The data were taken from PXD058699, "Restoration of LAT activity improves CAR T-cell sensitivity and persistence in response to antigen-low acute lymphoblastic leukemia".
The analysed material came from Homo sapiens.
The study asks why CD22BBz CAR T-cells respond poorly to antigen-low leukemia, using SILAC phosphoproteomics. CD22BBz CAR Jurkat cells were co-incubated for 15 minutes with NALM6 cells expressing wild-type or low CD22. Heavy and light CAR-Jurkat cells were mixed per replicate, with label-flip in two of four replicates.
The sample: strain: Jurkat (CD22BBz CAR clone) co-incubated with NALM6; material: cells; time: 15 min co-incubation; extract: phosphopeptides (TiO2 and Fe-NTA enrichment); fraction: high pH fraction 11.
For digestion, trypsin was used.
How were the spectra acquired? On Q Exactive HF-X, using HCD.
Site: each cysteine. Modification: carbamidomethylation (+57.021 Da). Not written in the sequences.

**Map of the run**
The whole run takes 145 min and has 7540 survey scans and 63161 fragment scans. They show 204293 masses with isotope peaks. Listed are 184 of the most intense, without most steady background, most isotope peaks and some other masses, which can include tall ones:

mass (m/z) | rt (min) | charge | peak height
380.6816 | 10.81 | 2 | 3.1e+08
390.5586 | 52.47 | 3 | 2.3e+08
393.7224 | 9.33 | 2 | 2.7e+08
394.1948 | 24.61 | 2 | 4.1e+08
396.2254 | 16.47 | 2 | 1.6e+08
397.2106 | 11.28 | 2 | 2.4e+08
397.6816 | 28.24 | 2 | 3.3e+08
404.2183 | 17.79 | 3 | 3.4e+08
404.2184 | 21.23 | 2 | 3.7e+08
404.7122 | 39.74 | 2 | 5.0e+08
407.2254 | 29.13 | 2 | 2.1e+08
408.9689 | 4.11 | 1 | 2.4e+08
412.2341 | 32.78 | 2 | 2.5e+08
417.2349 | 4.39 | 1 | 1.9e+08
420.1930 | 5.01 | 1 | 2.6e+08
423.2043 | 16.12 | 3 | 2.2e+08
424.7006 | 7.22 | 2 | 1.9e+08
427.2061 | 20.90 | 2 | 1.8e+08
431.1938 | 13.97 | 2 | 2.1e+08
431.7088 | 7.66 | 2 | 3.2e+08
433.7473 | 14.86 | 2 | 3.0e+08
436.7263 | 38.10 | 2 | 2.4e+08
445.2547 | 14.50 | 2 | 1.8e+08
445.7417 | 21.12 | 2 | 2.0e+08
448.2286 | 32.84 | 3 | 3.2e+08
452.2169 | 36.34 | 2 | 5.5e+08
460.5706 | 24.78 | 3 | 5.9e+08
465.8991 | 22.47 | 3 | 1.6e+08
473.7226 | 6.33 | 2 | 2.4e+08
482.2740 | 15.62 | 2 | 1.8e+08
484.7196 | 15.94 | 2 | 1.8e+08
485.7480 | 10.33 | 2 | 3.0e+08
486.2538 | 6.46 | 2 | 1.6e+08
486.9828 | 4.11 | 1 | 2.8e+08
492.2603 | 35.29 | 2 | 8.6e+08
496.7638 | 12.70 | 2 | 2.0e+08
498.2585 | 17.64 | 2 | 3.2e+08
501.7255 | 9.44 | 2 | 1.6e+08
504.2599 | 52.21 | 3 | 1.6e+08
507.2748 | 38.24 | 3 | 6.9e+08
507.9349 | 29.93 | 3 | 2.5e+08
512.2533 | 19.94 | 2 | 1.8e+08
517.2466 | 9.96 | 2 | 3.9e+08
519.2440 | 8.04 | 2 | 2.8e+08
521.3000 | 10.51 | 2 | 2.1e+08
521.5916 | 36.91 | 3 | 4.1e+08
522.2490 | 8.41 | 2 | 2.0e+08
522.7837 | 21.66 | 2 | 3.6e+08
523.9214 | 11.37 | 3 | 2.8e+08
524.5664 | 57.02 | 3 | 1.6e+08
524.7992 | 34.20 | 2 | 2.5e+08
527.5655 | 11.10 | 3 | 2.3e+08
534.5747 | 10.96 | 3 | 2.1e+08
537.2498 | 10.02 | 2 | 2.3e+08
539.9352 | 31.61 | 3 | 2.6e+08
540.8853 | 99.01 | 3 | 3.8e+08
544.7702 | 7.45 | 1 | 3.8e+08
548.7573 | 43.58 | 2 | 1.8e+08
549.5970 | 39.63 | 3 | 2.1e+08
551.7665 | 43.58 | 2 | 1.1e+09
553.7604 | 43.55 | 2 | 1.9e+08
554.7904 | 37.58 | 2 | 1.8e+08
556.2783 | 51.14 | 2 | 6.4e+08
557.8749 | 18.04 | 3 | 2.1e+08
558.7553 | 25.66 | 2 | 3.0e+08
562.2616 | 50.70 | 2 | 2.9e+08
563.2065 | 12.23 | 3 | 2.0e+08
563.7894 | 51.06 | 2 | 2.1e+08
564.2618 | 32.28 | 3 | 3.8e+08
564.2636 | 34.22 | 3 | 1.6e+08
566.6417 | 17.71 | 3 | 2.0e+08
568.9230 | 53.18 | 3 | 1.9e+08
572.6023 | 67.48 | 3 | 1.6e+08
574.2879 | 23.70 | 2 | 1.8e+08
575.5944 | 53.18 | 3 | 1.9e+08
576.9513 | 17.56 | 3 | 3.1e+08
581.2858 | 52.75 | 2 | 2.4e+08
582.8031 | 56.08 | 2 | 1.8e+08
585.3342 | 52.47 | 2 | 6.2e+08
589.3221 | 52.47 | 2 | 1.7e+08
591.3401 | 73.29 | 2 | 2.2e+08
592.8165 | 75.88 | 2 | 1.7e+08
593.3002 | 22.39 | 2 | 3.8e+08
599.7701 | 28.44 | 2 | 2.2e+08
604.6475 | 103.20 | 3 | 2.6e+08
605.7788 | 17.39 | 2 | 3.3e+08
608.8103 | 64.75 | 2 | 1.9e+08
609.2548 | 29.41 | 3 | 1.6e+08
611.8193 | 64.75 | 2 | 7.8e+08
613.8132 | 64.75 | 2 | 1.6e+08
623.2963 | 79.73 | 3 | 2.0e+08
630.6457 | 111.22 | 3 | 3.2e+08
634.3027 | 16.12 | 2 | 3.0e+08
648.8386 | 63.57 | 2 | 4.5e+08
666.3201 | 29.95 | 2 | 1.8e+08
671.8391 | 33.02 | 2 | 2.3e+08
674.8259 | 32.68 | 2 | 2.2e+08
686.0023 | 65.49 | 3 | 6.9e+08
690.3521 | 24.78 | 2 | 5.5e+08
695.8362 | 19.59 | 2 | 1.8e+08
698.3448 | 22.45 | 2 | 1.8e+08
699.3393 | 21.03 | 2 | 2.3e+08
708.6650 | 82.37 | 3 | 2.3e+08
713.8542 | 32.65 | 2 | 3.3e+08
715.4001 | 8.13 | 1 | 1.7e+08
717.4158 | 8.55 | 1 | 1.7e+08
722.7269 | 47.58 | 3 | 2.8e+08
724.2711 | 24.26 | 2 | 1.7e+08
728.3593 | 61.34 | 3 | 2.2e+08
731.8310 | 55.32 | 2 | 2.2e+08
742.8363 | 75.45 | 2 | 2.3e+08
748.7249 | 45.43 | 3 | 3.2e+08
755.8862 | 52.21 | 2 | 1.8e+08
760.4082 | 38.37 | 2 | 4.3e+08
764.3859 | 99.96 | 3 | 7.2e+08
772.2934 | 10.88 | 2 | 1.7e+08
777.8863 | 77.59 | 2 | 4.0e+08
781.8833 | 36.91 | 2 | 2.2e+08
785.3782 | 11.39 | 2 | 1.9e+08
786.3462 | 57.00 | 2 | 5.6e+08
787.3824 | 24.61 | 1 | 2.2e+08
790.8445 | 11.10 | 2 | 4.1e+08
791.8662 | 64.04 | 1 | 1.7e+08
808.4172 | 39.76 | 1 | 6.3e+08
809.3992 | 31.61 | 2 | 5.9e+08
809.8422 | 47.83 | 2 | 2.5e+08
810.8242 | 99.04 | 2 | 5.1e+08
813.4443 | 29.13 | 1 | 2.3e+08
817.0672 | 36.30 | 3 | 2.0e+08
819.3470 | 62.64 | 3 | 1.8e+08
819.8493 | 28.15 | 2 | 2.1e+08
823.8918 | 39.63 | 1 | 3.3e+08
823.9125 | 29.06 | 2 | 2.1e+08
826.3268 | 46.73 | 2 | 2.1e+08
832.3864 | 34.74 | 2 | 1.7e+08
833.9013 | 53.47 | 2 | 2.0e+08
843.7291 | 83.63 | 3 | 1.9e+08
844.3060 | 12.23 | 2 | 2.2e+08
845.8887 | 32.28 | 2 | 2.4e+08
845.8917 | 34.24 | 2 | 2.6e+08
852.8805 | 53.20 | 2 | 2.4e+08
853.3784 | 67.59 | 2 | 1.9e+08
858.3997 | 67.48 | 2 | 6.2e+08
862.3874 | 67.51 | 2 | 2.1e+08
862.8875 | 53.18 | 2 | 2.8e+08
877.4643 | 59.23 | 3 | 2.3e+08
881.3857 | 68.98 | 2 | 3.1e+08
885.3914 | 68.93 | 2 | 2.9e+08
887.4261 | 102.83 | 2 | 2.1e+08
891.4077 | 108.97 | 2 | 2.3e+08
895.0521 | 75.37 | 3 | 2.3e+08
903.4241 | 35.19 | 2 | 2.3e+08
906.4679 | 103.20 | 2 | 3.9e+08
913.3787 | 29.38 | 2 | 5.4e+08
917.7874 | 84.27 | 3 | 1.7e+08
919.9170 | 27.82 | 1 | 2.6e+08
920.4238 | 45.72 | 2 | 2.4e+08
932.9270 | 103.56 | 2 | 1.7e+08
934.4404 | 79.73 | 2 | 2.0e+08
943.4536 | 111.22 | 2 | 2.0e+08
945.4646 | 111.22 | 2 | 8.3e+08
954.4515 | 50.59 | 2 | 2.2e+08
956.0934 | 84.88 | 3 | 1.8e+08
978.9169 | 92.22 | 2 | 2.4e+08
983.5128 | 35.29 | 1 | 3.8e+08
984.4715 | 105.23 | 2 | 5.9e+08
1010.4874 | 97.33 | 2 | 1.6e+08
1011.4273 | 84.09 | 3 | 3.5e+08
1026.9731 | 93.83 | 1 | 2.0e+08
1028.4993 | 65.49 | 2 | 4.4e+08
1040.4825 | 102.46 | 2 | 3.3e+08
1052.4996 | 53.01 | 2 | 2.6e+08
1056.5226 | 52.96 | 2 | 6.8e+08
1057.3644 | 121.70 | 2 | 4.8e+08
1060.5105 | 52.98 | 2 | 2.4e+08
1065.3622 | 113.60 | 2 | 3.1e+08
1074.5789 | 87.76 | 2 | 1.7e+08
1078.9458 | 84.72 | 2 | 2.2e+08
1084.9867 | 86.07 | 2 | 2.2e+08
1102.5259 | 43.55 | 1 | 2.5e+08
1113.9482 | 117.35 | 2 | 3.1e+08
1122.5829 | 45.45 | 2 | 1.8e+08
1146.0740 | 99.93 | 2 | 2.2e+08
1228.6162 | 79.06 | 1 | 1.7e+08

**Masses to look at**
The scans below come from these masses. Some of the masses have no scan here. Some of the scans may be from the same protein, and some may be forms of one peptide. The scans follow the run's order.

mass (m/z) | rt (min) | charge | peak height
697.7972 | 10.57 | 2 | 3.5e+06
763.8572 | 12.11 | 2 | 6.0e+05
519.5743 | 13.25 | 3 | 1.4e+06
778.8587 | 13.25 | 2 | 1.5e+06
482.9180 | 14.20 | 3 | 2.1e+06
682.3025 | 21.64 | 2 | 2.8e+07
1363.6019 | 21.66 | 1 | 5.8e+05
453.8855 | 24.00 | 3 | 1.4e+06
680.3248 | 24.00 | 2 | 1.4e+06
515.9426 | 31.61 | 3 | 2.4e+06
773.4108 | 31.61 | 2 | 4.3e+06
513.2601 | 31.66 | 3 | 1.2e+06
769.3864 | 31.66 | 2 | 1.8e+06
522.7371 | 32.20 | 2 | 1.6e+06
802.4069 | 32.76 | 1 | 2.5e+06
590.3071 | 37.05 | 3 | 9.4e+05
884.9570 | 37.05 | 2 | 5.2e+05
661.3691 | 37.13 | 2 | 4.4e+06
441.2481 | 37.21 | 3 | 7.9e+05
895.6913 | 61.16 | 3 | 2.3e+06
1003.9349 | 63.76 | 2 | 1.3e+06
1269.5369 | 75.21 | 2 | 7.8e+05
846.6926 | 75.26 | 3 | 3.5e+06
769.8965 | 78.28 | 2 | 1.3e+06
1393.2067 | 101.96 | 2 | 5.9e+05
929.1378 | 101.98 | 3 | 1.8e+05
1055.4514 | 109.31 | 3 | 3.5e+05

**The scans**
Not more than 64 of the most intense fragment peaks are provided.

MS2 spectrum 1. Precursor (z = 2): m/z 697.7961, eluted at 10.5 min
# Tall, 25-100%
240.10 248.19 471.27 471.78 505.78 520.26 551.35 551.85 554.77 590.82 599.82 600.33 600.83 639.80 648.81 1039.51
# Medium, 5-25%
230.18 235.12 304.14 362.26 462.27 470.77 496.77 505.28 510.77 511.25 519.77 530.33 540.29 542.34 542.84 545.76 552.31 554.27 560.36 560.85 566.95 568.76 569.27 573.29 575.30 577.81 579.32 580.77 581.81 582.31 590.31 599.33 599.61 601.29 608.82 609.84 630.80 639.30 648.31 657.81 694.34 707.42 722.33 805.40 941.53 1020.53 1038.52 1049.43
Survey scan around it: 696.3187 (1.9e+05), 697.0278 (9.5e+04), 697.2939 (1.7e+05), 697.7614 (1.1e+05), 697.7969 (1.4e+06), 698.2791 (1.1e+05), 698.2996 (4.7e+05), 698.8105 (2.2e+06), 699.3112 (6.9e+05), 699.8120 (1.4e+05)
Peak annotations: y2-H2O (230.18), y2 (248.19), y8-H3PO4++ (471.27), y8-H2O++ (511.25), y8++ (520.26), y9-H3PO4++ (554.77), y5-H3PO4 (575.30), precursor-H3PO4++ (648.81), y6-H3PO4 (707.42), b6 (722.33), y6 (805.40), y8-H3PO4 (941.53), y8 (1039.51), b9-H3PO4 (1049.43)
Putative peptide: TSS[Phospho]PHK[Label:2H(4)]EES[Phospho]PK[Label:2H(4)] (60%)
Source protein: Poly(A) polymerase alpha (PAPOLA, P51003), if the peptide is right

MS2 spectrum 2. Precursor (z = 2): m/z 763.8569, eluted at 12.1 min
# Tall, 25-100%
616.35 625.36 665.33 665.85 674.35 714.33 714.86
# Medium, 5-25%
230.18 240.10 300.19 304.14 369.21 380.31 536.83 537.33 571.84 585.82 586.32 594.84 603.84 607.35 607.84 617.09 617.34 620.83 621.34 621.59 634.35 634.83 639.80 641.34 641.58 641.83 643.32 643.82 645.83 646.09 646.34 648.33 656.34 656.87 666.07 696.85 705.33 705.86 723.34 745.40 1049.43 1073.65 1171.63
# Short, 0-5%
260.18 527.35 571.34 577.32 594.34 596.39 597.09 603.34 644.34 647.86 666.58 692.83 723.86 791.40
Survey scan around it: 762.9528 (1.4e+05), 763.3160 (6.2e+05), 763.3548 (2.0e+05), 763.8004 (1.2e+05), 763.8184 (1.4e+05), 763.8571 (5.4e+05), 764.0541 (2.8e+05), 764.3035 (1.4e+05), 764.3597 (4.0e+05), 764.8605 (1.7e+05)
Peak annotations: y3 (380.31), y9-H3PO4++ (537.33), y9-H2O++ (577.32), y9++ (586.32), y10-H3PO4++ (620.83), b11-H3PO4++ (639.80), precursor-H3PO4++ (714.86), b9-H3PO4 (1049.43), y9-H3PO4 (1073.65), y9 (1171.63)
Putative peptide: TSS[Phospho]PHK[Label:2H(4)]EES[Phospho]PK[Label:2H(4)]K[Label:2H(4)] (60%)
Source protein: Poly(A) polymerase alpha (PAPOLA, P51003), if the peptide is right

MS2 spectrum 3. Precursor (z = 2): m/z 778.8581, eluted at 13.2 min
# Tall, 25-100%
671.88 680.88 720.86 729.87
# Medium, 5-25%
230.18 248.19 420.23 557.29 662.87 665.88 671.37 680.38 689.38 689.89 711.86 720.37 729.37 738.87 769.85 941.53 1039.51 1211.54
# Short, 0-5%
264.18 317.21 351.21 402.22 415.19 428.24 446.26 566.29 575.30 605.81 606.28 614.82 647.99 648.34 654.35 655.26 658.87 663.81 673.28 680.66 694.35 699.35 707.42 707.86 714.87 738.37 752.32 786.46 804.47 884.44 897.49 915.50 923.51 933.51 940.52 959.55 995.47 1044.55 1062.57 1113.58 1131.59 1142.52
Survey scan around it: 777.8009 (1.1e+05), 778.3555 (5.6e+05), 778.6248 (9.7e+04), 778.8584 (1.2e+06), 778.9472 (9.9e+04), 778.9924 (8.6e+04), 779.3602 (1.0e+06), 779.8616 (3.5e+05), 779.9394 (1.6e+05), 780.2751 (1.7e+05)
Peak annotations: y2-H2O (230.18), y2 (248.19), b2 (264.18), y3-H3PO4 (317.21), b3 (351.21), y3 (415.19), b4-H3PO4 (420.23), y4-H3PO4 (446.26), y5-H3PO4 (575.30), b10-H3PO4++ (606.28), b6-H3PO4 (654.35), b10++ (655.26), y5 (673.28), y6-H3PO4 (707.42), precursor-H3PO4++ (729.87), b6 (752.32), precursor-H2O++ (769.85), b7-H3PO4 (786.46), b7 (884.44), b8-H3PO4 (915.50), y8-H3PO4 (941.53), b8-H2O (995.47), y8 (1039.51), b9-H3PO4 (1044.55), b9 (1142.52), b10-H3PO4 (1211.54)
Putative peptide: R[Label:13C(6)]TSS[Phospho]PHK[Label:2H(4)]EES[Phospho]PK[Label:2H(4)] (98%)
Source protein: Poly(A) polymerase alpha (PAPOLA, P51003)

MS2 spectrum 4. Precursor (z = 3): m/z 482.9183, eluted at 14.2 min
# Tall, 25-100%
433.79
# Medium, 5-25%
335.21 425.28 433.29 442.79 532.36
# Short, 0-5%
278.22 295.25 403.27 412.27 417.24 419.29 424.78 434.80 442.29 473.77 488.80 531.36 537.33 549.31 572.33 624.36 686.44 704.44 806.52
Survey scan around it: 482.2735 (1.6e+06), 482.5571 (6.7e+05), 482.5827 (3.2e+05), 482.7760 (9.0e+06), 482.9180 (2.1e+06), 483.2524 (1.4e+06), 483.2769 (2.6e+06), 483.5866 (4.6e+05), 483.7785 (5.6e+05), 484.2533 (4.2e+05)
Peak annotations: y8-H3PO4++ (488.80), y9-H3PO4++ (537.33), y11-H3PO4++ (624.36)
Putative peptide: TSSPHK[Label:2H(4)]EES[Phospho]PK[Label:2H(4)]K[Label:2H(4)] (80%)
Source protein: Poly(A) polymerase alpha (PAPOLA, P51003), if the peptide is right

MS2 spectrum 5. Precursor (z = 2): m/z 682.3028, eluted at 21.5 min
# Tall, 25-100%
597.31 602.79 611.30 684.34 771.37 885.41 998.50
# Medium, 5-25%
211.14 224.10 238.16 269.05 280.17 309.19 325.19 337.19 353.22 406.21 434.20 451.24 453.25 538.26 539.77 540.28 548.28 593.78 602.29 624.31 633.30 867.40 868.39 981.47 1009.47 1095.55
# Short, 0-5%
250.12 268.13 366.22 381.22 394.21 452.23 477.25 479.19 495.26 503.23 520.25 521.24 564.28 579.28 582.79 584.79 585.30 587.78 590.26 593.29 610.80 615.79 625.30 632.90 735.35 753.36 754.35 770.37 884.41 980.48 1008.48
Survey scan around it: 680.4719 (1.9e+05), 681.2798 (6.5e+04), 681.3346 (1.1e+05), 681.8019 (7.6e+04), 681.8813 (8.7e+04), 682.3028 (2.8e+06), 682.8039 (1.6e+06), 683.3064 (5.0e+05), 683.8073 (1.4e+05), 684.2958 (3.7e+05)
Peak annotations: internal PL (211.14), y2 (238.16), b3-H3PO4 (268.13), b2 (269.05), internal PLN (325.19), y3 (366.22), b4-H3PO4 (381.22), y9-H2O++ (434.20), y4 (453.25), b4 (479.19), b5-H3PO4 (495.26), y11-NH3++ (539.77), y5 (540.28), y11++ (548.28), y12-H3PO4++ (582.79), y6 (597.31), y7 (684.34), y8-H2O (753.36), y8-NH3 (754.35), y8 (771.37), y9-H2O (867.40), y9-NH3 (868.39), y9 (885.41), y10-H2O (980.48), y10-NH3 (981.47), y10 (998.50), y11 (1095.55)
Putative peptide: TS[Phospho]PLNSSGSSQGR[Label:13C(6)] (95%)
Source protein: Poly(A) polymerase alpha (PAPOLA, P51003)

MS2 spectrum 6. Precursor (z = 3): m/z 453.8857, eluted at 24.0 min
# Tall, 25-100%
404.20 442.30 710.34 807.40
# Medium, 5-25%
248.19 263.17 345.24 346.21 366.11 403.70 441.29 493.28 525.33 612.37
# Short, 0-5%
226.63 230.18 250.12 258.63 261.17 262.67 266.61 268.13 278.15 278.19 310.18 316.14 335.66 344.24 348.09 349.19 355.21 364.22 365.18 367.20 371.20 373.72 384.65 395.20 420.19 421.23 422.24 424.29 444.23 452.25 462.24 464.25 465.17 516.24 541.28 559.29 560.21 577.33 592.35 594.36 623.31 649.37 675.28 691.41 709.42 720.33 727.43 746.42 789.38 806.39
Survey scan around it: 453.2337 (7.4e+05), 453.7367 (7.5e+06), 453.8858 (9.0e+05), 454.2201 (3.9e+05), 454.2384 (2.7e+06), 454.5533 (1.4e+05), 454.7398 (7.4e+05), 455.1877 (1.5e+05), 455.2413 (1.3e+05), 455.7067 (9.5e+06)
Peak annotations: b4-H3PO4++ (258.63), y2-NH3 (261.17), y2 (278.19), b6-H3PO4++ (335.66), y8++ (373.72), b6++ (384.65), precursor-H3PO4+++ (421.23), y4 (422.24), y5 (493.28), b4-H3PO4 (516.24), y6 (592.35), y7 (649.37), y8 (746.42)
Putative peptide: HR[Label:13C(6)]M[Oxidation]S[Phospho]PGVAGSPR[Label:13C(6)] (90%)
Source protein: Nuclear receptor coactivator 2 (NCOA2, Q15596)

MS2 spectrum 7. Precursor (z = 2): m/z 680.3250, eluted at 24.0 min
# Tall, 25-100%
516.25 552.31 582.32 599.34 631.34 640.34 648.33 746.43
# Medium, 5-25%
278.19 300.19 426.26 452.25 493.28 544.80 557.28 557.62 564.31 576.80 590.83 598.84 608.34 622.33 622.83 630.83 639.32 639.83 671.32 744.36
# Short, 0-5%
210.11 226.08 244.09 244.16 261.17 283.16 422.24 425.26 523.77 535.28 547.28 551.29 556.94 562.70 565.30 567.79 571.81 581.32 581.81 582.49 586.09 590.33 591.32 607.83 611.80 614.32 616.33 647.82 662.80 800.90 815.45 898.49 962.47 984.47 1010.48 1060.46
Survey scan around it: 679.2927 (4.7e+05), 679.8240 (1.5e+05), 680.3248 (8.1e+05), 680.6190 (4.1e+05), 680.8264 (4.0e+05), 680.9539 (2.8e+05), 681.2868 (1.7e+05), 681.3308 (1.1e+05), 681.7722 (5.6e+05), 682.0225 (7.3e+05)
Same neutral mass as scan 6, at another charge and at about the same time. Recurring here: that scan's y2, y4, y5 and y8.
Peak annotations: y2-NH3 (261.17), y2 (278.19), b2-NH3 (283.16), b2 (300.19), y4 (422.24), y5 (493.28), b4-H3PO4 (516.25), y11++ (611.80), precursor-H3PO4++ (631.34), precursor-CH4SO++ (648.33), precursor-H2O++ (671.32), y8 (746.43), y9-H3PO4 (815.45), y10-H3PO4 (962.47), b10-H3PO4 (984.47), y10 (1060.46)
Putative peptide: HR[Label:13C(6)]M[Oxidation]S[Phospho]PGVAGSPR[Label:13C(6)] (99%)
Source protein: Nuclear receptor coactivator 2 (NCOA2, Q15596)

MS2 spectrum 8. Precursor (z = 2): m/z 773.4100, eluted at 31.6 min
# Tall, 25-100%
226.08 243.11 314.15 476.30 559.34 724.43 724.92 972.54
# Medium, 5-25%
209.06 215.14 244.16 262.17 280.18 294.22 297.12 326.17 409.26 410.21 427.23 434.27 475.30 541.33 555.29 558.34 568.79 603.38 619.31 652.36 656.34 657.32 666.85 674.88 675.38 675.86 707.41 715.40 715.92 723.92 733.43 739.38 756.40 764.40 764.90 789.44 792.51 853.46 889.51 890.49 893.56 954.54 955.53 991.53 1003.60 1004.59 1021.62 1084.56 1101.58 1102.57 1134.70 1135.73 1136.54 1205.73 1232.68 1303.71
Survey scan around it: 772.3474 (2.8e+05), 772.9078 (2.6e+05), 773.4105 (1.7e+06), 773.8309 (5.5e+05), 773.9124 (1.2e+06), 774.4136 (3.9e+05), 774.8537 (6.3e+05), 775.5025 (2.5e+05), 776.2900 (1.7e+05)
Peak annotations: b2-NH3 (226.08), b2 (243.11), y2-H2O (262.17), y2 (280.18), b3-NH3 (297.12), b3 (314.15), internal PVE (326.17), b4-NH3 (410.21), b4 (427.23), y4 (476.30), b5 (555.29), y5-H3PO4 (559.34), y11-H3PO4++ (603.38), y11++ (652.36), b6 (656.34), y5 (657.32), precursor-H3PO4++ (724.43), b7-H2O (739.38), precursor-H2O++ (764.40), precursor-NH3++ (764.90), y6 (789.44), y7-H3PO4 (792.51), b8 (889.51), y7 (890.49), y8-H3PO4 (893.56), b9-H3PO4 (972.54), y8 (991.53), y9-H3PO4 (1021.62), y9-H2O (1101.58), y9-NH3 (1102.57), y10-H3PO4 (1134.70), y11-H3PO4 (1205.73), y10 (1232.68), y11 (1303.71)
Putative peptide: NQALQTTK[Label:2H(4)]T[Phospho]PVEK[Label:2H(4)] (99%)
Source protein: C2 domain-containing protein 5 (C2CD5, Q86YS7)

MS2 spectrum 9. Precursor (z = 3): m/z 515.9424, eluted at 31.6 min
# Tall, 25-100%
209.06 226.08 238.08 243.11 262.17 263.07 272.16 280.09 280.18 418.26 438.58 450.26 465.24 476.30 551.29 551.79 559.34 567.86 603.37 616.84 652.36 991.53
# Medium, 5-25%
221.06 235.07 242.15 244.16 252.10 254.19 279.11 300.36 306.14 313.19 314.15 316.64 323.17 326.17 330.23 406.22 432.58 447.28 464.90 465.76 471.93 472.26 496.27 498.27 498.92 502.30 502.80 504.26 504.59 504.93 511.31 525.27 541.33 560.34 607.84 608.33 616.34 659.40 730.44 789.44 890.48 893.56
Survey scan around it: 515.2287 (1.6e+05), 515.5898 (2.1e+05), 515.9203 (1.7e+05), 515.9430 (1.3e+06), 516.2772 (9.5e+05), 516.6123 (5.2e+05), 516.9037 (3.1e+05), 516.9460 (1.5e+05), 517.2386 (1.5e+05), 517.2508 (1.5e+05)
Same neutral mass as scan 8, in a different charge state and at about the same time. Recurring here: scan 8's b2, b3, y2, y4, y6, y7, y8 and y11++.
Peak annotations: b2-NH3 (226.08), internal LQ (242.15), b2 (243.11), y2-H2O (262.17), y2 (280.18), internal QAL (313.19), b3 (314.15), internal PVE (326.17), y8-H3PO4++ (447.28), y4 (476.30), y8++ (496.27), y9-H3PO4++ (511.31), y9-H2O++ (551.29), y9-NH3++ (551.79), y5-H3PO4 (559.34), y10-H3PO4++ (567.86), y11-H3PO4++ (603.37), y10-H2O++ (607.84), y10-NH3++ (608.33), y10++ (616.84), y11++ (652.36), y6 (789.44), y7 (890.48), y8-H3PO4 (893.56), y8 (991.53)
Putative peptide: NQALQTTK[Label:2H(4)]T[Phospho]PVEK[Label:2H(4)] (98%)
Source protein: C2 domain-containing protein 5 (C2CD5, Q86YS7)

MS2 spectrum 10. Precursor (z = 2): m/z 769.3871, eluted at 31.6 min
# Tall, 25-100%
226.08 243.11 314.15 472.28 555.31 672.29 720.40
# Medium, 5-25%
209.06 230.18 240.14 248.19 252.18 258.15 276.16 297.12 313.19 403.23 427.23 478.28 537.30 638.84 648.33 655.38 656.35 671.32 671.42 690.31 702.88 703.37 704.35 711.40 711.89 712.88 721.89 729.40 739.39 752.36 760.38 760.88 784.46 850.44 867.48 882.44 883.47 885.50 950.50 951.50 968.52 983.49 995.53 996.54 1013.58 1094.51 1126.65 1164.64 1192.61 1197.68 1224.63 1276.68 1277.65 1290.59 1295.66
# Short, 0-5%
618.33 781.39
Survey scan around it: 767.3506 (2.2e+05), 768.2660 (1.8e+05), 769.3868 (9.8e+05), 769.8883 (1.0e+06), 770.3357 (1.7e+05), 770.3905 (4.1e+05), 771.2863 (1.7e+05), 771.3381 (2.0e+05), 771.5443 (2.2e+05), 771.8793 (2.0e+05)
Against scan 9, the neutral mass is about 8.05 Da lighter. Recurring here: scan 9's b2 and b3. Shifted by that mass, divided by the ion's charge: that scan's y6 to 781.39, y7 to 882.44, y8 to 983.49, y11++ to 648.33.
Peak annotations: b2-NH3 (226.08), b2 (243.11), y2-H2O (258.15), y2 (276.16), b3-NH3 (297.12), internal QAL (313.19), b3 (314.15), b4 (427.23), y4 (472.28), y5-H3PO4 (555.31), y11++ (648.33), b6 (656.35), precursor-H3PO4++ (720.40), precursor-H2O++ (760.38), precursor-NH3++ (760.88), y6 (781.39), y7-H3PO4 (784.46), b8-H2O (867.48), y7 (882.44), y8-H3PO4 (885.50), b9-H3PO4 (968.52), y8 (983.49), y9-H3PO4 (1013.58), y9-NH3 (1094.51), y10-H3PO4 (1126.65), b11-H3PO4 (1164.64), y11-H3PO4 (1197.68), y10 (1224.63), y11-H2O (1277.65), y11 (1295.66)
Putative peptide: NQALQTTKT[Phospho]PVEK (98%)
Source protein: C2 domain-containing protein 5 (C2CD5, Q86YS7)

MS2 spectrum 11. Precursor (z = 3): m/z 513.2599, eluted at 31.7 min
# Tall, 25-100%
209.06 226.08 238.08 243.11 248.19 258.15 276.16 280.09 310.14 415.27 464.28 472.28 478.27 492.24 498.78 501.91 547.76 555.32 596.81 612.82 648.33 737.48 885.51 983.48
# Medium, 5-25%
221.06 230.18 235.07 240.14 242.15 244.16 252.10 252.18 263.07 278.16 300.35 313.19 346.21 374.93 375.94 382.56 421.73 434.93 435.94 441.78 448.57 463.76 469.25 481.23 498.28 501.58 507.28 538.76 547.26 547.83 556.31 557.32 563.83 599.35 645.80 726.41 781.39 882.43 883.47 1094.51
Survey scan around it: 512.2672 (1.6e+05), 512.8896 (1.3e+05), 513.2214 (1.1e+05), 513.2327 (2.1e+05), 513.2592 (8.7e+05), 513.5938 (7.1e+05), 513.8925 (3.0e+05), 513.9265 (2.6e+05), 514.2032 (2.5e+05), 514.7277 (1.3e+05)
The same neutral mass as scan 10, in a different charge state and at about the same time. Shared peaks include scan 10's b2, y2, y4, y6, y7, y8 and y11++.
Peak annotations: b2-NH3 (226.08), internal LQ (242.15), b2 (243.11), y2-H2O (258.15), y2 (276.16), y5-H3PO4++ (278.16), internal QAL (313.19), y4 (472.28), y8++ (492.24), y9-H3PO4++ (507.28), y9-H2O++ (547.26), y9-NH3++ (547.76), y5-H3PO4 (555.32), y10-H3PO4++ (563.83), y11-H3PO4++ (599.35), y10++ (612.82), y11++ (648.33), y6 (781.39), y7 (882.43), y8-H3PO4 (885.51), y8 (983.48), y9-NH3 (1094.51)
Putative peptide: NQALQTTKT[Phospho]PVEK (99%)
Source protein: C2 domain-containing protein 5 (C2CD5, Q86YS7)

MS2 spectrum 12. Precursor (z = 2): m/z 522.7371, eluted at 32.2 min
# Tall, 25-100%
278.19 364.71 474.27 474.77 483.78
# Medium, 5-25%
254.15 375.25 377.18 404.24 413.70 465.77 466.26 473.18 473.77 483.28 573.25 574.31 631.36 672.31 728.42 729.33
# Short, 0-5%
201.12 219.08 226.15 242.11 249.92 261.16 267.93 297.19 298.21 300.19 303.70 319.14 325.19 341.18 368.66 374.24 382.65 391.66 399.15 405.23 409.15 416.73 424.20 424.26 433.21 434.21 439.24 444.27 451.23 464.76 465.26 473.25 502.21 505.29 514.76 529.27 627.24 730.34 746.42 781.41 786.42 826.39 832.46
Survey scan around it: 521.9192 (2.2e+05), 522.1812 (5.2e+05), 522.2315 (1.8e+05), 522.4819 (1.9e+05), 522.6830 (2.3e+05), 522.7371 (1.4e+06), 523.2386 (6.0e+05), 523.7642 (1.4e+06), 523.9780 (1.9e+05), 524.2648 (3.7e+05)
Peak annotations: b2 (219.08), internal SPG (242.11), internal PGV (254.15), y2-NH3 (261.16), y2 (278.19), internal PGVA (325.19), internal SPGV (341.18), y8-H3PO4++ (364.71), y4-H3PO4 (404.24), y8++ (413.70), y4 (502.21), y5 (573.25), y7-H3PO4 (631.36), y6 (672.31), y8-H3PO4 (728.42), y7 (729.33), y8 (826.39)
Putative peptide: MSPGVAGS[Phospho]PR[Label:13C(6)] (99%)
Source protein: Nuclear receptor coactivator 2 (NCOA2, Q15596)

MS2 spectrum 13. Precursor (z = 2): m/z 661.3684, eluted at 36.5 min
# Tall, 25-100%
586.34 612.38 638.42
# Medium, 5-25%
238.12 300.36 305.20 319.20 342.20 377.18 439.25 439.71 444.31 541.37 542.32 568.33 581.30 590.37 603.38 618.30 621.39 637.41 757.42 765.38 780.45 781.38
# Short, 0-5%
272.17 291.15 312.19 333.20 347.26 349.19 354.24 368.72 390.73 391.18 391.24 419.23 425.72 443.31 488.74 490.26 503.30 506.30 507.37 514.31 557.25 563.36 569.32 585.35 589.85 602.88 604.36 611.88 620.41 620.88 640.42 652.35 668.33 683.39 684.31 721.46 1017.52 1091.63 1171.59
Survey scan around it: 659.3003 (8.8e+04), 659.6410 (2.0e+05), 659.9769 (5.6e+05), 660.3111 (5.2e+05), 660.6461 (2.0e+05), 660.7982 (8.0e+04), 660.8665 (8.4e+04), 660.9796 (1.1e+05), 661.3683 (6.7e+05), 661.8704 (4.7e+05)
Peak annotations: b3 (305.20), b7-H3PO4++ (342.20), y3 (347.26), b8-H3PO4++ (390.73), b7++ (391.18), internal PPPV (391.24), b9-H3PO4++ (439.25), b8++ (439.71), y4 (444.31), b5 (503.30), y5 (541.37), b6-H3PO4 (586.34), precursor-H3PO4++ (612.38), y6-NH3 (621.39), y6 (638.42), precursor-H2O++ (652.35), b7-H3PO4 (683.39), b6 (684.31), y7-H3PO4 (721.46), b8-H3PO4 (780.45), b7 (781.38), y9 (1017.52), b11 (1171.59)
Putative peptide: R[Label:13C(6)]AAPTT[Phospho]PPPPVK[Label:2H(4)] (98%)
Source protein: NCK-interacting protein with SH3 domain (NCKIPSD, Q9NZQ3)

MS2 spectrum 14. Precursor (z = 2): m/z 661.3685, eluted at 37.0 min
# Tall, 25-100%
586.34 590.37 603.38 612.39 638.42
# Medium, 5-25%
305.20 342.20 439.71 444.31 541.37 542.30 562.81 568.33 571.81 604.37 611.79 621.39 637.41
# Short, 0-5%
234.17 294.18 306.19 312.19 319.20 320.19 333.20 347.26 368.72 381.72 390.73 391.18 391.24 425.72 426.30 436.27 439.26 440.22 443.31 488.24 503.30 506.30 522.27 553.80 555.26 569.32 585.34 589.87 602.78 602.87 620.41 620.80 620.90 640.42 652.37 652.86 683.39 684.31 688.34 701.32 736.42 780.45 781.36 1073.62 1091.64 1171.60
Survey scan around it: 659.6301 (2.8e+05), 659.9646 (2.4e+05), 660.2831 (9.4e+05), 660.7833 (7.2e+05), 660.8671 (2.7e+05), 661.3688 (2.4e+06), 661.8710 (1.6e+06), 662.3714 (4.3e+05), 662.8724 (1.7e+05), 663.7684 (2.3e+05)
Same precursor as scan 13 and at about the same time. Shared peaks include scan 13's b3, b5, b7++, b11, y3, y4, y5 and y6.
Peak annotations: b2 (234.17), internal PPV (294.18), b3 (305.20), b7-H3PO4++ (342.20), y3 (347.26), b8-H3PO4++ (390.73), b7++ (391.18), internal PPPV (391.24), y4-H2O (426.30), b9-H3PO4++ (439.26), y4 (444.31), b9++ (488.24), b5 (503.30), y5 (541.37), b6-H3PO4 (586.34), precursor-H3PO4++ (612.39), y6-NH3 (621.39), y6 (638.42), precursor-H2O++ (652.37), b7-H3PO4 (683.39), b8-H3PO4 (780.45), b11-H3PO4 (1073.62), b11 (1171.60)
Putative peptide: R[Label:13C(6)]AAPTT[Phospho]PPPPVK[Label:2H(4)] (95%)
Source protein: NCK-interacting protein with SH3 domain (NCKIPSD, Q9NZQ3)

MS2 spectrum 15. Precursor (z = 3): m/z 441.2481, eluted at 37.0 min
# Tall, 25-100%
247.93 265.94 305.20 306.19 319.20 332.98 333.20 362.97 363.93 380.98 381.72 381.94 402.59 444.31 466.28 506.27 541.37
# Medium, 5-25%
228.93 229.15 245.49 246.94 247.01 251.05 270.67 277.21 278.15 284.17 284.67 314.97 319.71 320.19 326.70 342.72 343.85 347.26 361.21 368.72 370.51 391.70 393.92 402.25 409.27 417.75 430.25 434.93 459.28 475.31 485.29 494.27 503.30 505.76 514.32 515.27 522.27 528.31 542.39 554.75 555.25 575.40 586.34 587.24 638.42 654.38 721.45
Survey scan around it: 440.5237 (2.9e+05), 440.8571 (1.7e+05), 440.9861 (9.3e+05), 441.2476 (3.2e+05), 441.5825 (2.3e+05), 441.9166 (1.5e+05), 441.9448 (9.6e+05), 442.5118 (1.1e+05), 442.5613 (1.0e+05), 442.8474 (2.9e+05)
The same neutral mass as scan 14, in a different charge state and at about the same time. The peaks in common include scan 14's b3, b5, y3, y4, y5 and y6.
Peak annotations: a3 (277.21), b3 (305.20), y3 (347.26), b4 (402.25), y4 (444.31), a5 (475.31), b5-H2O (485.29), b5 (503.30), y5 (541.37), b6-H3PO4 (586.34), y6 (638.42), y7-H3PO4 (721.45)
Putative peptide: R[Label:13C(6)]AAPTT[Phospho]PPPPVK[Label:2H(4)] (95%); R[Label:13C(6)]AAPT[Phospho]TPPPPVK[Label:2H(4)] (5%)
The doubt is over which residue is modified.
Source protein: NCK-interacting protein with SH3 domain (NCKIPSD, Q9NZQ3)

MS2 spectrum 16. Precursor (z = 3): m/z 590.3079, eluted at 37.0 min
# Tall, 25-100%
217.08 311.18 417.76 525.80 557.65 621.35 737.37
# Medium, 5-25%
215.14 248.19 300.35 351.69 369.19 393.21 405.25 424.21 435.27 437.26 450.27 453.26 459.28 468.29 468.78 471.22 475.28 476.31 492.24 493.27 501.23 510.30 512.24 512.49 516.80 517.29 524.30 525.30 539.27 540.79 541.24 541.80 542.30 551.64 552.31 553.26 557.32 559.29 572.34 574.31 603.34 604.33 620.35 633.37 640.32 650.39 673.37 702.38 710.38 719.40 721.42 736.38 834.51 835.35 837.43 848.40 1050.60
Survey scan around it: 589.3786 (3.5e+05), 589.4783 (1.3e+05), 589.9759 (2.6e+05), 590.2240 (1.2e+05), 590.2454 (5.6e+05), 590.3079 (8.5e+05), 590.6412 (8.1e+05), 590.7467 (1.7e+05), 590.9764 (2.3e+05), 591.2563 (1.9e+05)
Peak annotations: a2 (215.14), internal TD (217.08), y6++ (311.18), b6-H3PO4++ (351.69), b3 (405.25), b7-H3PO4++ (417.76), y4 (453.26), b8-H3PO4++ (468.29), internal PASNT (471.22), y5 (524.30), b9-H3PO4++ (525.80), precursor-H3PO4+++ (557.65), y6-H2O (603.34), y6-NH3 (604.33), y6 (621.35), b5 (633.37), b6-H3PO4 (702.38), b13-H3PO4++ (710.38), y7 (736.38), b7-H3PO4 (834.51), y8 (837.43), b9-H3PO4 (1050.60)
Putative peptide: LER[Label:13C(6)]LDS[Phospho]K[Label:2H(4)]TDPASNTK[Label:2H(4)] (99%)
Source protein: Nuclear receptor coactivator 2 (NCOA2, Q15596)

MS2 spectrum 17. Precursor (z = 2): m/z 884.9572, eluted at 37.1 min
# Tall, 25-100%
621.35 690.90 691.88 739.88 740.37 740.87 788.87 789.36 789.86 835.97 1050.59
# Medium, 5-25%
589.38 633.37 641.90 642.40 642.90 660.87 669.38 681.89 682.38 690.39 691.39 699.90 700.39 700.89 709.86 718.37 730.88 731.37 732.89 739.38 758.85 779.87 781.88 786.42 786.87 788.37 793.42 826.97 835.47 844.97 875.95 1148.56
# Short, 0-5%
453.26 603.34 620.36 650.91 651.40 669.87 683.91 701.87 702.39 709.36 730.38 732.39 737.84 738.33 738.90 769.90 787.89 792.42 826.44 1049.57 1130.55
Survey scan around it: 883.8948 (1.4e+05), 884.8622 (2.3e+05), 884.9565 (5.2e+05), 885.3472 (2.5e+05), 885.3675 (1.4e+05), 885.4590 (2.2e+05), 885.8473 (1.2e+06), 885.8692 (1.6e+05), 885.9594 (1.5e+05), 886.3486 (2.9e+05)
Peak annotations: y4 (453.26), y6-H2O (603.34), y6 (621.35), b5 (633.37), b6-H3PO4 (702.39), y7-H2O (718.37), precursor-H3PO4++ (835.97), precursor-H2O++ (875.95), b9-H3PO4 (1050.59), b9-H2O (1130.55), b9 (1148.56)
Putative peptide: LER[Label:13C(6)]LDS[Phospho]K[Label:2H(4)]TDPASNTK[Label:2H(4)] (45%); LER[Label:13C(6)]LDSK[Label:2H(4)]T[Phospho]DPASNTK[Label:2H(4)] (25%)
The doubt is over which residue is modified.
Source protein: Nuclear receptor coactivator 2 (NCOA2, Q15596), if the peptide is right

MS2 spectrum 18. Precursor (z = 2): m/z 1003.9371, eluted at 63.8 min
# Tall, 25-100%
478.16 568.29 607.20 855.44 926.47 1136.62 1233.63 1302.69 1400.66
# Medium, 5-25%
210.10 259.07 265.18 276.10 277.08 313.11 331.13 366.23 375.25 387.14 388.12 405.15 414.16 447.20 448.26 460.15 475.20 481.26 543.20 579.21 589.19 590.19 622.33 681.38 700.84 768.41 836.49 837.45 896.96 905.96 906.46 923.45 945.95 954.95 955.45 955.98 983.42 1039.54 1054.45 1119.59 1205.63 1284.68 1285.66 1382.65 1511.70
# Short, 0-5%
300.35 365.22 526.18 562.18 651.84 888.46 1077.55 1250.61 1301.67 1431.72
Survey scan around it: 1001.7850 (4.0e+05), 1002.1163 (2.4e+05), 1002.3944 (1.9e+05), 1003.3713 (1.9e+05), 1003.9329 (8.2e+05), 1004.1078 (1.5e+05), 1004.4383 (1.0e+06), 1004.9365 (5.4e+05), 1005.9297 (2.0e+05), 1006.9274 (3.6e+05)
Peak annotations: internal M[Oxidation]E-H2O (259.07), y2 (265.18), internal QM[Oxidation] (276.10), internal M[Oxidation]E (277.08), b3-H2O (313.11), b3 (331.13), y3 (366.23), internal QM[Oxidation]E-H2O (387.14), internal QM[Oxidation]E (405.15), b4-CH4SO (414.16), b4-H2O (460.15), internal PS[Phospho]PL (475.20), b4 (478.16), y4 (481.26), b5-CH4SO (543.20), y5 (568.29), a5 (579.21), b5-H2O (589.19), b5-NH3 (590.19), b5 (607.20), y13-H3PO4++ (651.84), y6 (681.38), y13++ (700.84), y7 (768.41), y8 (855.44), y9 (926.47), precursor-H3PO4++ (954.95), precursor-H3PO4++ 13C (955.45), b9-H3PO4 (983.42), b10-H3PO4 (1054.45), y11-NH3 (1119.59), y11 (1136.62), y12-H3PO4 (1205.63), y13-H3PO4 (1302.69), y13-H2O (1382.65), y13 (1400.66), y14-H3PO4 (1431.72), y14-H2O (1511.70)
Putative peptide: SDQM[Oxidation]EPS[Phospho]PLASSLSDTNK[Label:2H(4)] (99%)
Source protein: Nuclear receptor coactivator 2 (NCOA2, Q15596)

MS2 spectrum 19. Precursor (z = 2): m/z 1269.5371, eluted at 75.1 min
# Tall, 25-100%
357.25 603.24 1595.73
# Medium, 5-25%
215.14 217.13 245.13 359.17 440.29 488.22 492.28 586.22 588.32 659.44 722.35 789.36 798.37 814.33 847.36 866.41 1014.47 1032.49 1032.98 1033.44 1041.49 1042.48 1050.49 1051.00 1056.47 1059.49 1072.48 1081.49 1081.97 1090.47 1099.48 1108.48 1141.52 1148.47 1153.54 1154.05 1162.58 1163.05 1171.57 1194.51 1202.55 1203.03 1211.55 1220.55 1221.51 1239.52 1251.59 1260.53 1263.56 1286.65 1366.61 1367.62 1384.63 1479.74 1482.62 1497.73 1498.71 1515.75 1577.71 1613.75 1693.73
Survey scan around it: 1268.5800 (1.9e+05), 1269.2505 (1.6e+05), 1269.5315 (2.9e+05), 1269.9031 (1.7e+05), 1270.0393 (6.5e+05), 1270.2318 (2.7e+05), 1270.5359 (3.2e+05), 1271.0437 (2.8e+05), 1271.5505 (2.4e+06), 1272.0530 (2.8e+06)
Peak annotations: a2 (215.14), y3 (357.25), internal PFN (359.17), y4-H3PO4 (440.29), internal PFNE (488.22), internal PFNED (603.24), y6 (722.35), y15-H3PO4++ (798.37), y15++ (847.36), y8 (866.41), b9 (1056.47), y10-H3PO4 (1072.48), y20-H3PO4++ (1099.48), y20++ (1148.47), b10 (1153.54), precursor-H3PO4++ (1220.55), precursor-H2O++ (1260.53), y13-H3PO4 (1384.63), y13 (1482.62), y15-H3PO4 (1595.73), y15 (1693.73)
Putative peptide: EIPFNEDPNPNTHS[Phospho]SGPST[Phospho]PLK (70%); EIPFNEDPNPNT[Phospho]HSSGPST[Phospho]PLK (10%); EIPFNEDPNPNTHSS[Phospho]GPST[Phospho]PLK (5%)
The doubt is over which residue is modified.
Source protein: C2 domain-containing protein 5 (C2CD5, Q86YS7)

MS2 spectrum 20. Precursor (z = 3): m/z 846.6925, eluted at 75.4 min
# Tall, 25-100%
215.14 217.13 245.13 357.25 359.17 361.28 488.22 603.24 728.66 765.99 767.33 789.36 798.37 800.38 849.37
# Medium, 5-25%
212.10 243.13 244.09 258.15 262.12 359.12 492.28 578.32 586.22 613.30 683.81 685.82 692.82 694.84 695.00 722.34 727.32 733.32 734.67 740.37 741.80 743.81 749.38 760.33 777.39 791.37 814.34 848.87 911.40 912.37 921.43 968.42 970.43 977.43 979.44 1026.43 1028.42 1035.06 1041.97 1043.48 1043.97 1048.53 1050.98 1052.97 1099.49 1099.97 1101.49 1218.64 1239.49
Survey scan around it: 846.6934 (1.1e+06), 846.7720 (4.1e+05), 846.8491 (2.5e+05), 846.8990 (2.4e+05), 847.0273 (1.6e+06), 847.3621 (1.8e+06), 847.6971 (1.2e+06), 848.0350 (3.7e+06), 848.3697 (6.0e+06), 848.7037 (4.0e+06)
Peak annotations: a2 (215.14), b2 (243.13), y3 (357.25), y13-H3PO4++ (692.82), y6 (722.34), y13++ (741.80), y20+++ (765.99), y15-H3PO4++ (798.37), y18-H3PO4++ (977.43), y20-H3PO4++ (1099.49)
Putative peptide: EIPFNEDPNPNTHSS[Phospho]GPST[Phospho]PLK (25%); EIPFNEDPNPNTHS[Phospho]SGPST[Phospho]PLK (25%); EIPFNEDPNPNTHS[Phospho]SGPS[Phospho]TPLK (15%); EIPFNEDPNPNTHSS[Phospho]GPS[Phospho]TPLK (10%)
The doubt is over which residue is modified.
Source protein: C2 domain-containing protein 5 (C2CD5, Q86YS7), if the peptide is right

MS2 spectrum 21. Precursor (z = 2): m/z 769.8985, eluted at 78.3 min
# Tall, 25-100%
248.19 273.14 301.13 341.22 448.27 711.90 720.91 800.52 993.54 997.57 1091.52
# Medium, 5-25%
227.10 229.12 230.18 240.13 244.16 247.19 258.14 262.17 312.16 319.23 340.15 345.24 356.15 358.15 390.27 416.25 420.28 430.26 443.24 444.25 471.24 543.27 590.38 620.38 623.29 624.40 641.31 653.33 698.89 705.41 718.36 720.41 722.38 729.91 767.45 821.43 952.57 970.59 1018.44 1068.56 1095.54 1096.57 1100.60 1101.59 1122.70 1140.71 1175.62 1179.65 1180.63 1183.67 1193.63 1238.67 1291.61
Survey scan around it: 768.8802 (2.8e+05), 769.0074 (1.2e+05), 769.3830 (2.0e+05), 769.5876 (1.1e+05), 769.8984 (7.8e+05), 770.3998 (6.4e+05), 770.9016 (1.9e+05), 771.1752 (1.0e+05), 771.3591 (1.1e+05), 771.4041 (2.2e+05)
Peak annotations: y2-H2O (230.18), internal AAP (240.13), y2 (248.19), a2 (273.14), b2 (301.13), y3 (319.23), b3 (358.15), y4 (390.27), a4 (443.24), b4 (471.24), y6 (590.38), b6-H3PO4 (641.31), precursor-H3PO4++ (720.91), y8 (800.52), y10-H3PO4 (970.59), b9-H2O (1018.44), y10 (1068.56), b12-H3PO4 (1193.63), y12 (1238.67), b12 (1291.61)
Putative peptide: HYGITS[Phospho]PISLAAPK[Label:2H(4)] (70%); HYGIT[Phospho]SPISLAAPK[Label:2H(4)] (30%)
The doubt is over which residue is modified.
Source protein: Poly(A) polymerase alpha (PAPOLA, P51003)

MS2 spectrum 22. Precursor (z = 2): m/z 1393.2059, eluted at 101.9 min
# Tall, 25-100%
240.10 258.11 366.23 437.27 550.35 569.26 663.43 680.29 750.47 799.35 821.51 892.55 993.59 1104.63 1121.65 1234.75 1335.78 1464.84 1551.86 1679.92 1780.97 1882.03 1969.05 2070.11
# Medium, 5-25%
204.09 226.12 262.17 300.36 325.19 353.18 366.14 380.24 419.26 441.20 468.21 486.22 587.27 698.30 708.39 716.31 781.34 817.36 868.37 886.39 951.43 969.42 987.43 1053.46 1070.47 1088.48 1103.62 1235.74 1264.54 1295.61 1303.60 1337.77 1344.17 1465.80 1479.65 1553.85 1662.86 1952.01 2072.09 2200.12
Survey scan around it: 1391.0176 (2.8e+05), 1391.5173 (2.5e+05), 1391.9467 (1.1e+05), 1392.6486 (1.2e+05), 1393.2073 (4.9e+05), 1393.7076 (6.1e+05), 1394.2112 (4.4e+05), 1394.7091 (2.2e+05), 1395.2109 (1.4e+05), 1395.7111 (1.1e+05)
Peak annotations: b2-H2O (240.10), b2 (258.11), y2-NH3 (262.17), b3-H2O (353.18), y3 (366.23), y4-H2O (419.26), y4 (437.27), b4-H2O (468.21), b4 (486.22), y5 (550.35), b5-H2O (569.26), b5 (587.27), y6 (663.43), b6-H2O (698.30), b6 (716.31), y7 (750.47), b7-H2O (799.35), b7 (817.36), y8 (821.51), b8-H2O (886.39), y9 (892.55), b9-H2O (987.43), y10 (993.59), b10-H2O (1088.48), y11-NH3 (1104.63), y11 (1121.65), y12 (1234.75), y13 (1335.78), y14 (1464.84), y15 (1551.86), y16 (1679.92), y17 (1780.97), y18 (1882.03), y19-NH3 (1952.01), y19 (1969.05), y20 (2070.11)
Putative peptide: EQLDTETSTTQSETIQTAASLLASQK[Label:2H(4)] (99%)
Source protein: Poly(A) polymerase alpha (PAPOLA, P51003)

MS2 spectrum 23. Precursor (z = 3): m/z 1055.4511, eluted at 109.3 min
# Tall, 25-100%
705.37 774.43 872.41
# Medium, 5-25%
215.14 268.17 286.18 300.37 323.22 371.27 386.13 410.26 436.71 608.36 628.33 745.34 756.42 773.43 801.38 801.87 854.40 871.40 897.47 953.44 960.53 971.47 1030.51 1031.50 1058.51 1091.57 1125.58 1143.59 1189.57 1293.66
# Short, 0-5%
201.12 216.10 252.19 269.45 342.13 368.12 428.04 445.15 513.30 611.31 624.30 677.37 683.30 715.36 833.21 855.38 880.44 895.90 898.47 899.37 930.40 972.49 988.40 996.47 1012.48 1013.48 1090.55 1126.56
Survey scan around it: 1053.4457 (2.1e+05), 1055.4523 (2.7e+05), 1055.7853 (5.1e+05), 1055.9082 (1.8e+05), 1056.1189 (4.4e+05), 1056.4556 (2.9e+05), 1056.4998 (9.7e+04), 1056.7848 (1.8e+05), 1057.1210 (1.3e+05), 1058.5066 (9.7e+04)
Peak annotations: internal SL (201.12), b2 (215.14), y2 (252.19), b3-H2O (268.17), b3 (286.18), y3 (323.22), y4 (410.26), y8++ (436.71), b5 (513.30), y6 (608.36), b6-NH3 (611.31), b6 (628.33), y7-H3PO4 (677.37), b7 (715.36), y8-H3PO4 (774.43), y8-H2O (854.40), y8-NH3 (855.38), y8 (872.41), b9-H2O (897.47), y10-H3PO4 (960.53), y9 (971.47), b10-NH3 (1013.48), b10 (1030.51), y10 (1058.51), y11-H3PO4 (1091.57), b11-H2O (1125.58), b11-NH3 (1126.56), b11 (1143.59)
Putative peptide: LTALNDSSLDLSM[Oxidation]DS[Phospho]DNSMSVPS[Phospho]PTSATK[Label:2H(4)] (70%); LTALNDSSLDLS[Phospho]M[Oxidation]DSDNSMSVPS[Phospho]PTSATK[Label:2H(4)] (20%); LTALNDSSLDLSM[Oxidation]DSDNS[Phospho]MSVPS[Phospho]PTSATK[Label:2H(4)] (10%)
The doubt is over which residue is modified.
Source protein: Poly(A) polymerase alpha (PAPOLA, P51003)

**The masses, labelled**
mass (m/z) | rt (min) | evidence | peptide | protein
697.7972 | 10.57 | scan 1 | TSS[Phospho]PHK[Label:2H(4)]EES[Phospho]PK[Label:2H(4)] (uncertain) | PAPOLA, if the peptide is right
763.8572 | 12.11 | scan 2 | TSS[Phospho]PHK[Label:2H(4)]EES[Phospho]PK[Label:2H(4)]K[Label:2H(4)] (uncertain) | PAPOLA, if the peptide is right
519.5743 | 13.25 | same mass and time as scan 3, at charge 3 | R[Label:13C(6)]TSS[Phospho]PHK[Label:2H(4)]EES[Phospho]PK[Label:2H(4)] | PAPOLA
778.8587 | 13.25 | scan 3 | R[Label:13C(6)]TSS[Phospho]PHK[Label:2H(4)]EES[Phospho]PK[Label:2H(4)] | PAPOLA
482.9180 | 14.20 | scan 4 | TSSPHK[Label:2H(4)]EES[Phospho]PK[Label:2H(4)]K[Label:2H(4)] (uncertain) | PAPOLA, if the peptide is right
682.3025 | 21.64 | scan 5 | TS[Phospho]PLNSSGSSQGR[Label:13C(6)] | PAPOLA
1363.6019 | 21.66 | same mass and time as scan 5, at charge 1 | TS[Phospho]PLNSSGSSQGR[Label:13C(6)] | PAPOLA
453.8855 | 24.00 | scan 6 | HR[Label:13C(6)]M[Oxidation]S[Phospho]PGVAGSPR[Label:13C(6)] | NCOA2
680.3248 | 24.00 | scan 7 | HR[Label:13C(6)]M[Oxidation]S[Phospho]PGVAGSPR[Label:13C(6)] | NCOA2
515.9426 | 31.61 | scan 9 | NQALQTTK[Label:2H(4)]T[Phospho]PVEK[Label:2H(4)] | C2CD5
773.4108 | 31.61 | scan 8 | NQALQTTK[Label:2H(4)]T[Phospho]PVEK[Label:2H(4)] | C2CD5
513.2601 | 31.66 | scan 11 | NQALQTTKT[Phospho]PVEK | C2CD5
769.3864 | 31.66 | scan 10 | NQALQTTKT[Phospho]PVEK | C2CD5
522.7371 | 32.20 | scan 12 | MSPGVAGS[Phospho]PR[Label:13C(6)] | NCOA2
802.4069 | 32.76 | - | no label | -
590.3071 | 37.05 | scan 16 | LER[Label:13C(6)]LDS[Phospho]K[Label:2H(4)]TDPASNTK[Label:2H(4)] | NCOA2
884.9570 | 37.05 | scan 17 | LER[Label:13C(6)]LDS[Phospho]K[Label:2H(4)]TDPASNTK[Label:2H(4)] (only a guess) | NCOA2, if the peptide is right
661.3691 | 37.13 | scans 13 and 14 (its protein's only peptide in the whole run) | R[Label:13C(6)]AAPTT[Phospho]PPPPVK[Label:2H(4)] | NCKIPSD (rests on one peptide)
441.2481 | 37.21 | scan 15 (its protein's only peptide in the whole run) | R[Label:13C(6)]AAPTT[Phospho]PPPPVK[Label:2H(4)] (site uncertain) | NCKIPSD (rests on one peptide)
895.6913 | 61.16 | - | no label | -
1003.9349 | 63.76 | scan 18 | SDQM[Oxidation]EPS[Phospho]PLASSLSDTNK[Label:2H(4)] | NCOA2
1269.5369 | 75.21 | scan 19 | EIPFNEDPNPNTHS[Phospho]SGPST[Phospho]PLK (site uncertain) | C2CD5
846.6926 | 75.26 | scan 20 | EIPFNEDPNPNTHSS[Phospho]GPST[Phospho]PLK (only a guess) | C2CD5, if the peptide is right
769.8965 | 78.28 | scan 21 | HYGITS[Phospho]PISLAAPK[Label:2H(4)] (site uncertain) | PAPOLA
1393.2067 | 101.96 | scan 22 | EQLDTETSTTQSETIQTAASLLASQK[Label:2H(4)] | PAPOLA
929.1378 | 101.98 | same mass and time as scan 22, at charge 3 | EQLDTETSTTQSETIQTAASLLASQK[Label:2H(4)] | PAPOLA
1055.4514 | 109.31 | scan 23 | LTALNDSSLDLSM[Oxidation]DS[Phospho]DNSMSVPS[Phospho]PTSATK[Label:2H(4)] (site uncertain) | PAPOLA

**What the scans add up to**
- Scans 3, 5, 21, 22 and 23: 5 peptides of Poly(A) polymerase alpha (PAPOLA, P51003). These scans cover residues 19-32, 515-556, 651-662 and 690-715 of its 745 residues. Scans 1, 2 and 4 may belong here too.
- Scans 6, 7, 12, 16 and 18: 4 peptides of Nuclear receptor coactivator 2 (NCOA2, Q15596). These scans cover residues 490-501, 649-666 and 766-780 of its 1464 residues. Scan 17 may belong here too.
- Scans 8, 9, 10, 11 and 19: 2 peptides of C2 domain-containing protein 5 (C2CD5, Q86YS7). These scans cover residues 267-288 and 799-811 of its 1000 residues. Scan 20 may belong here too.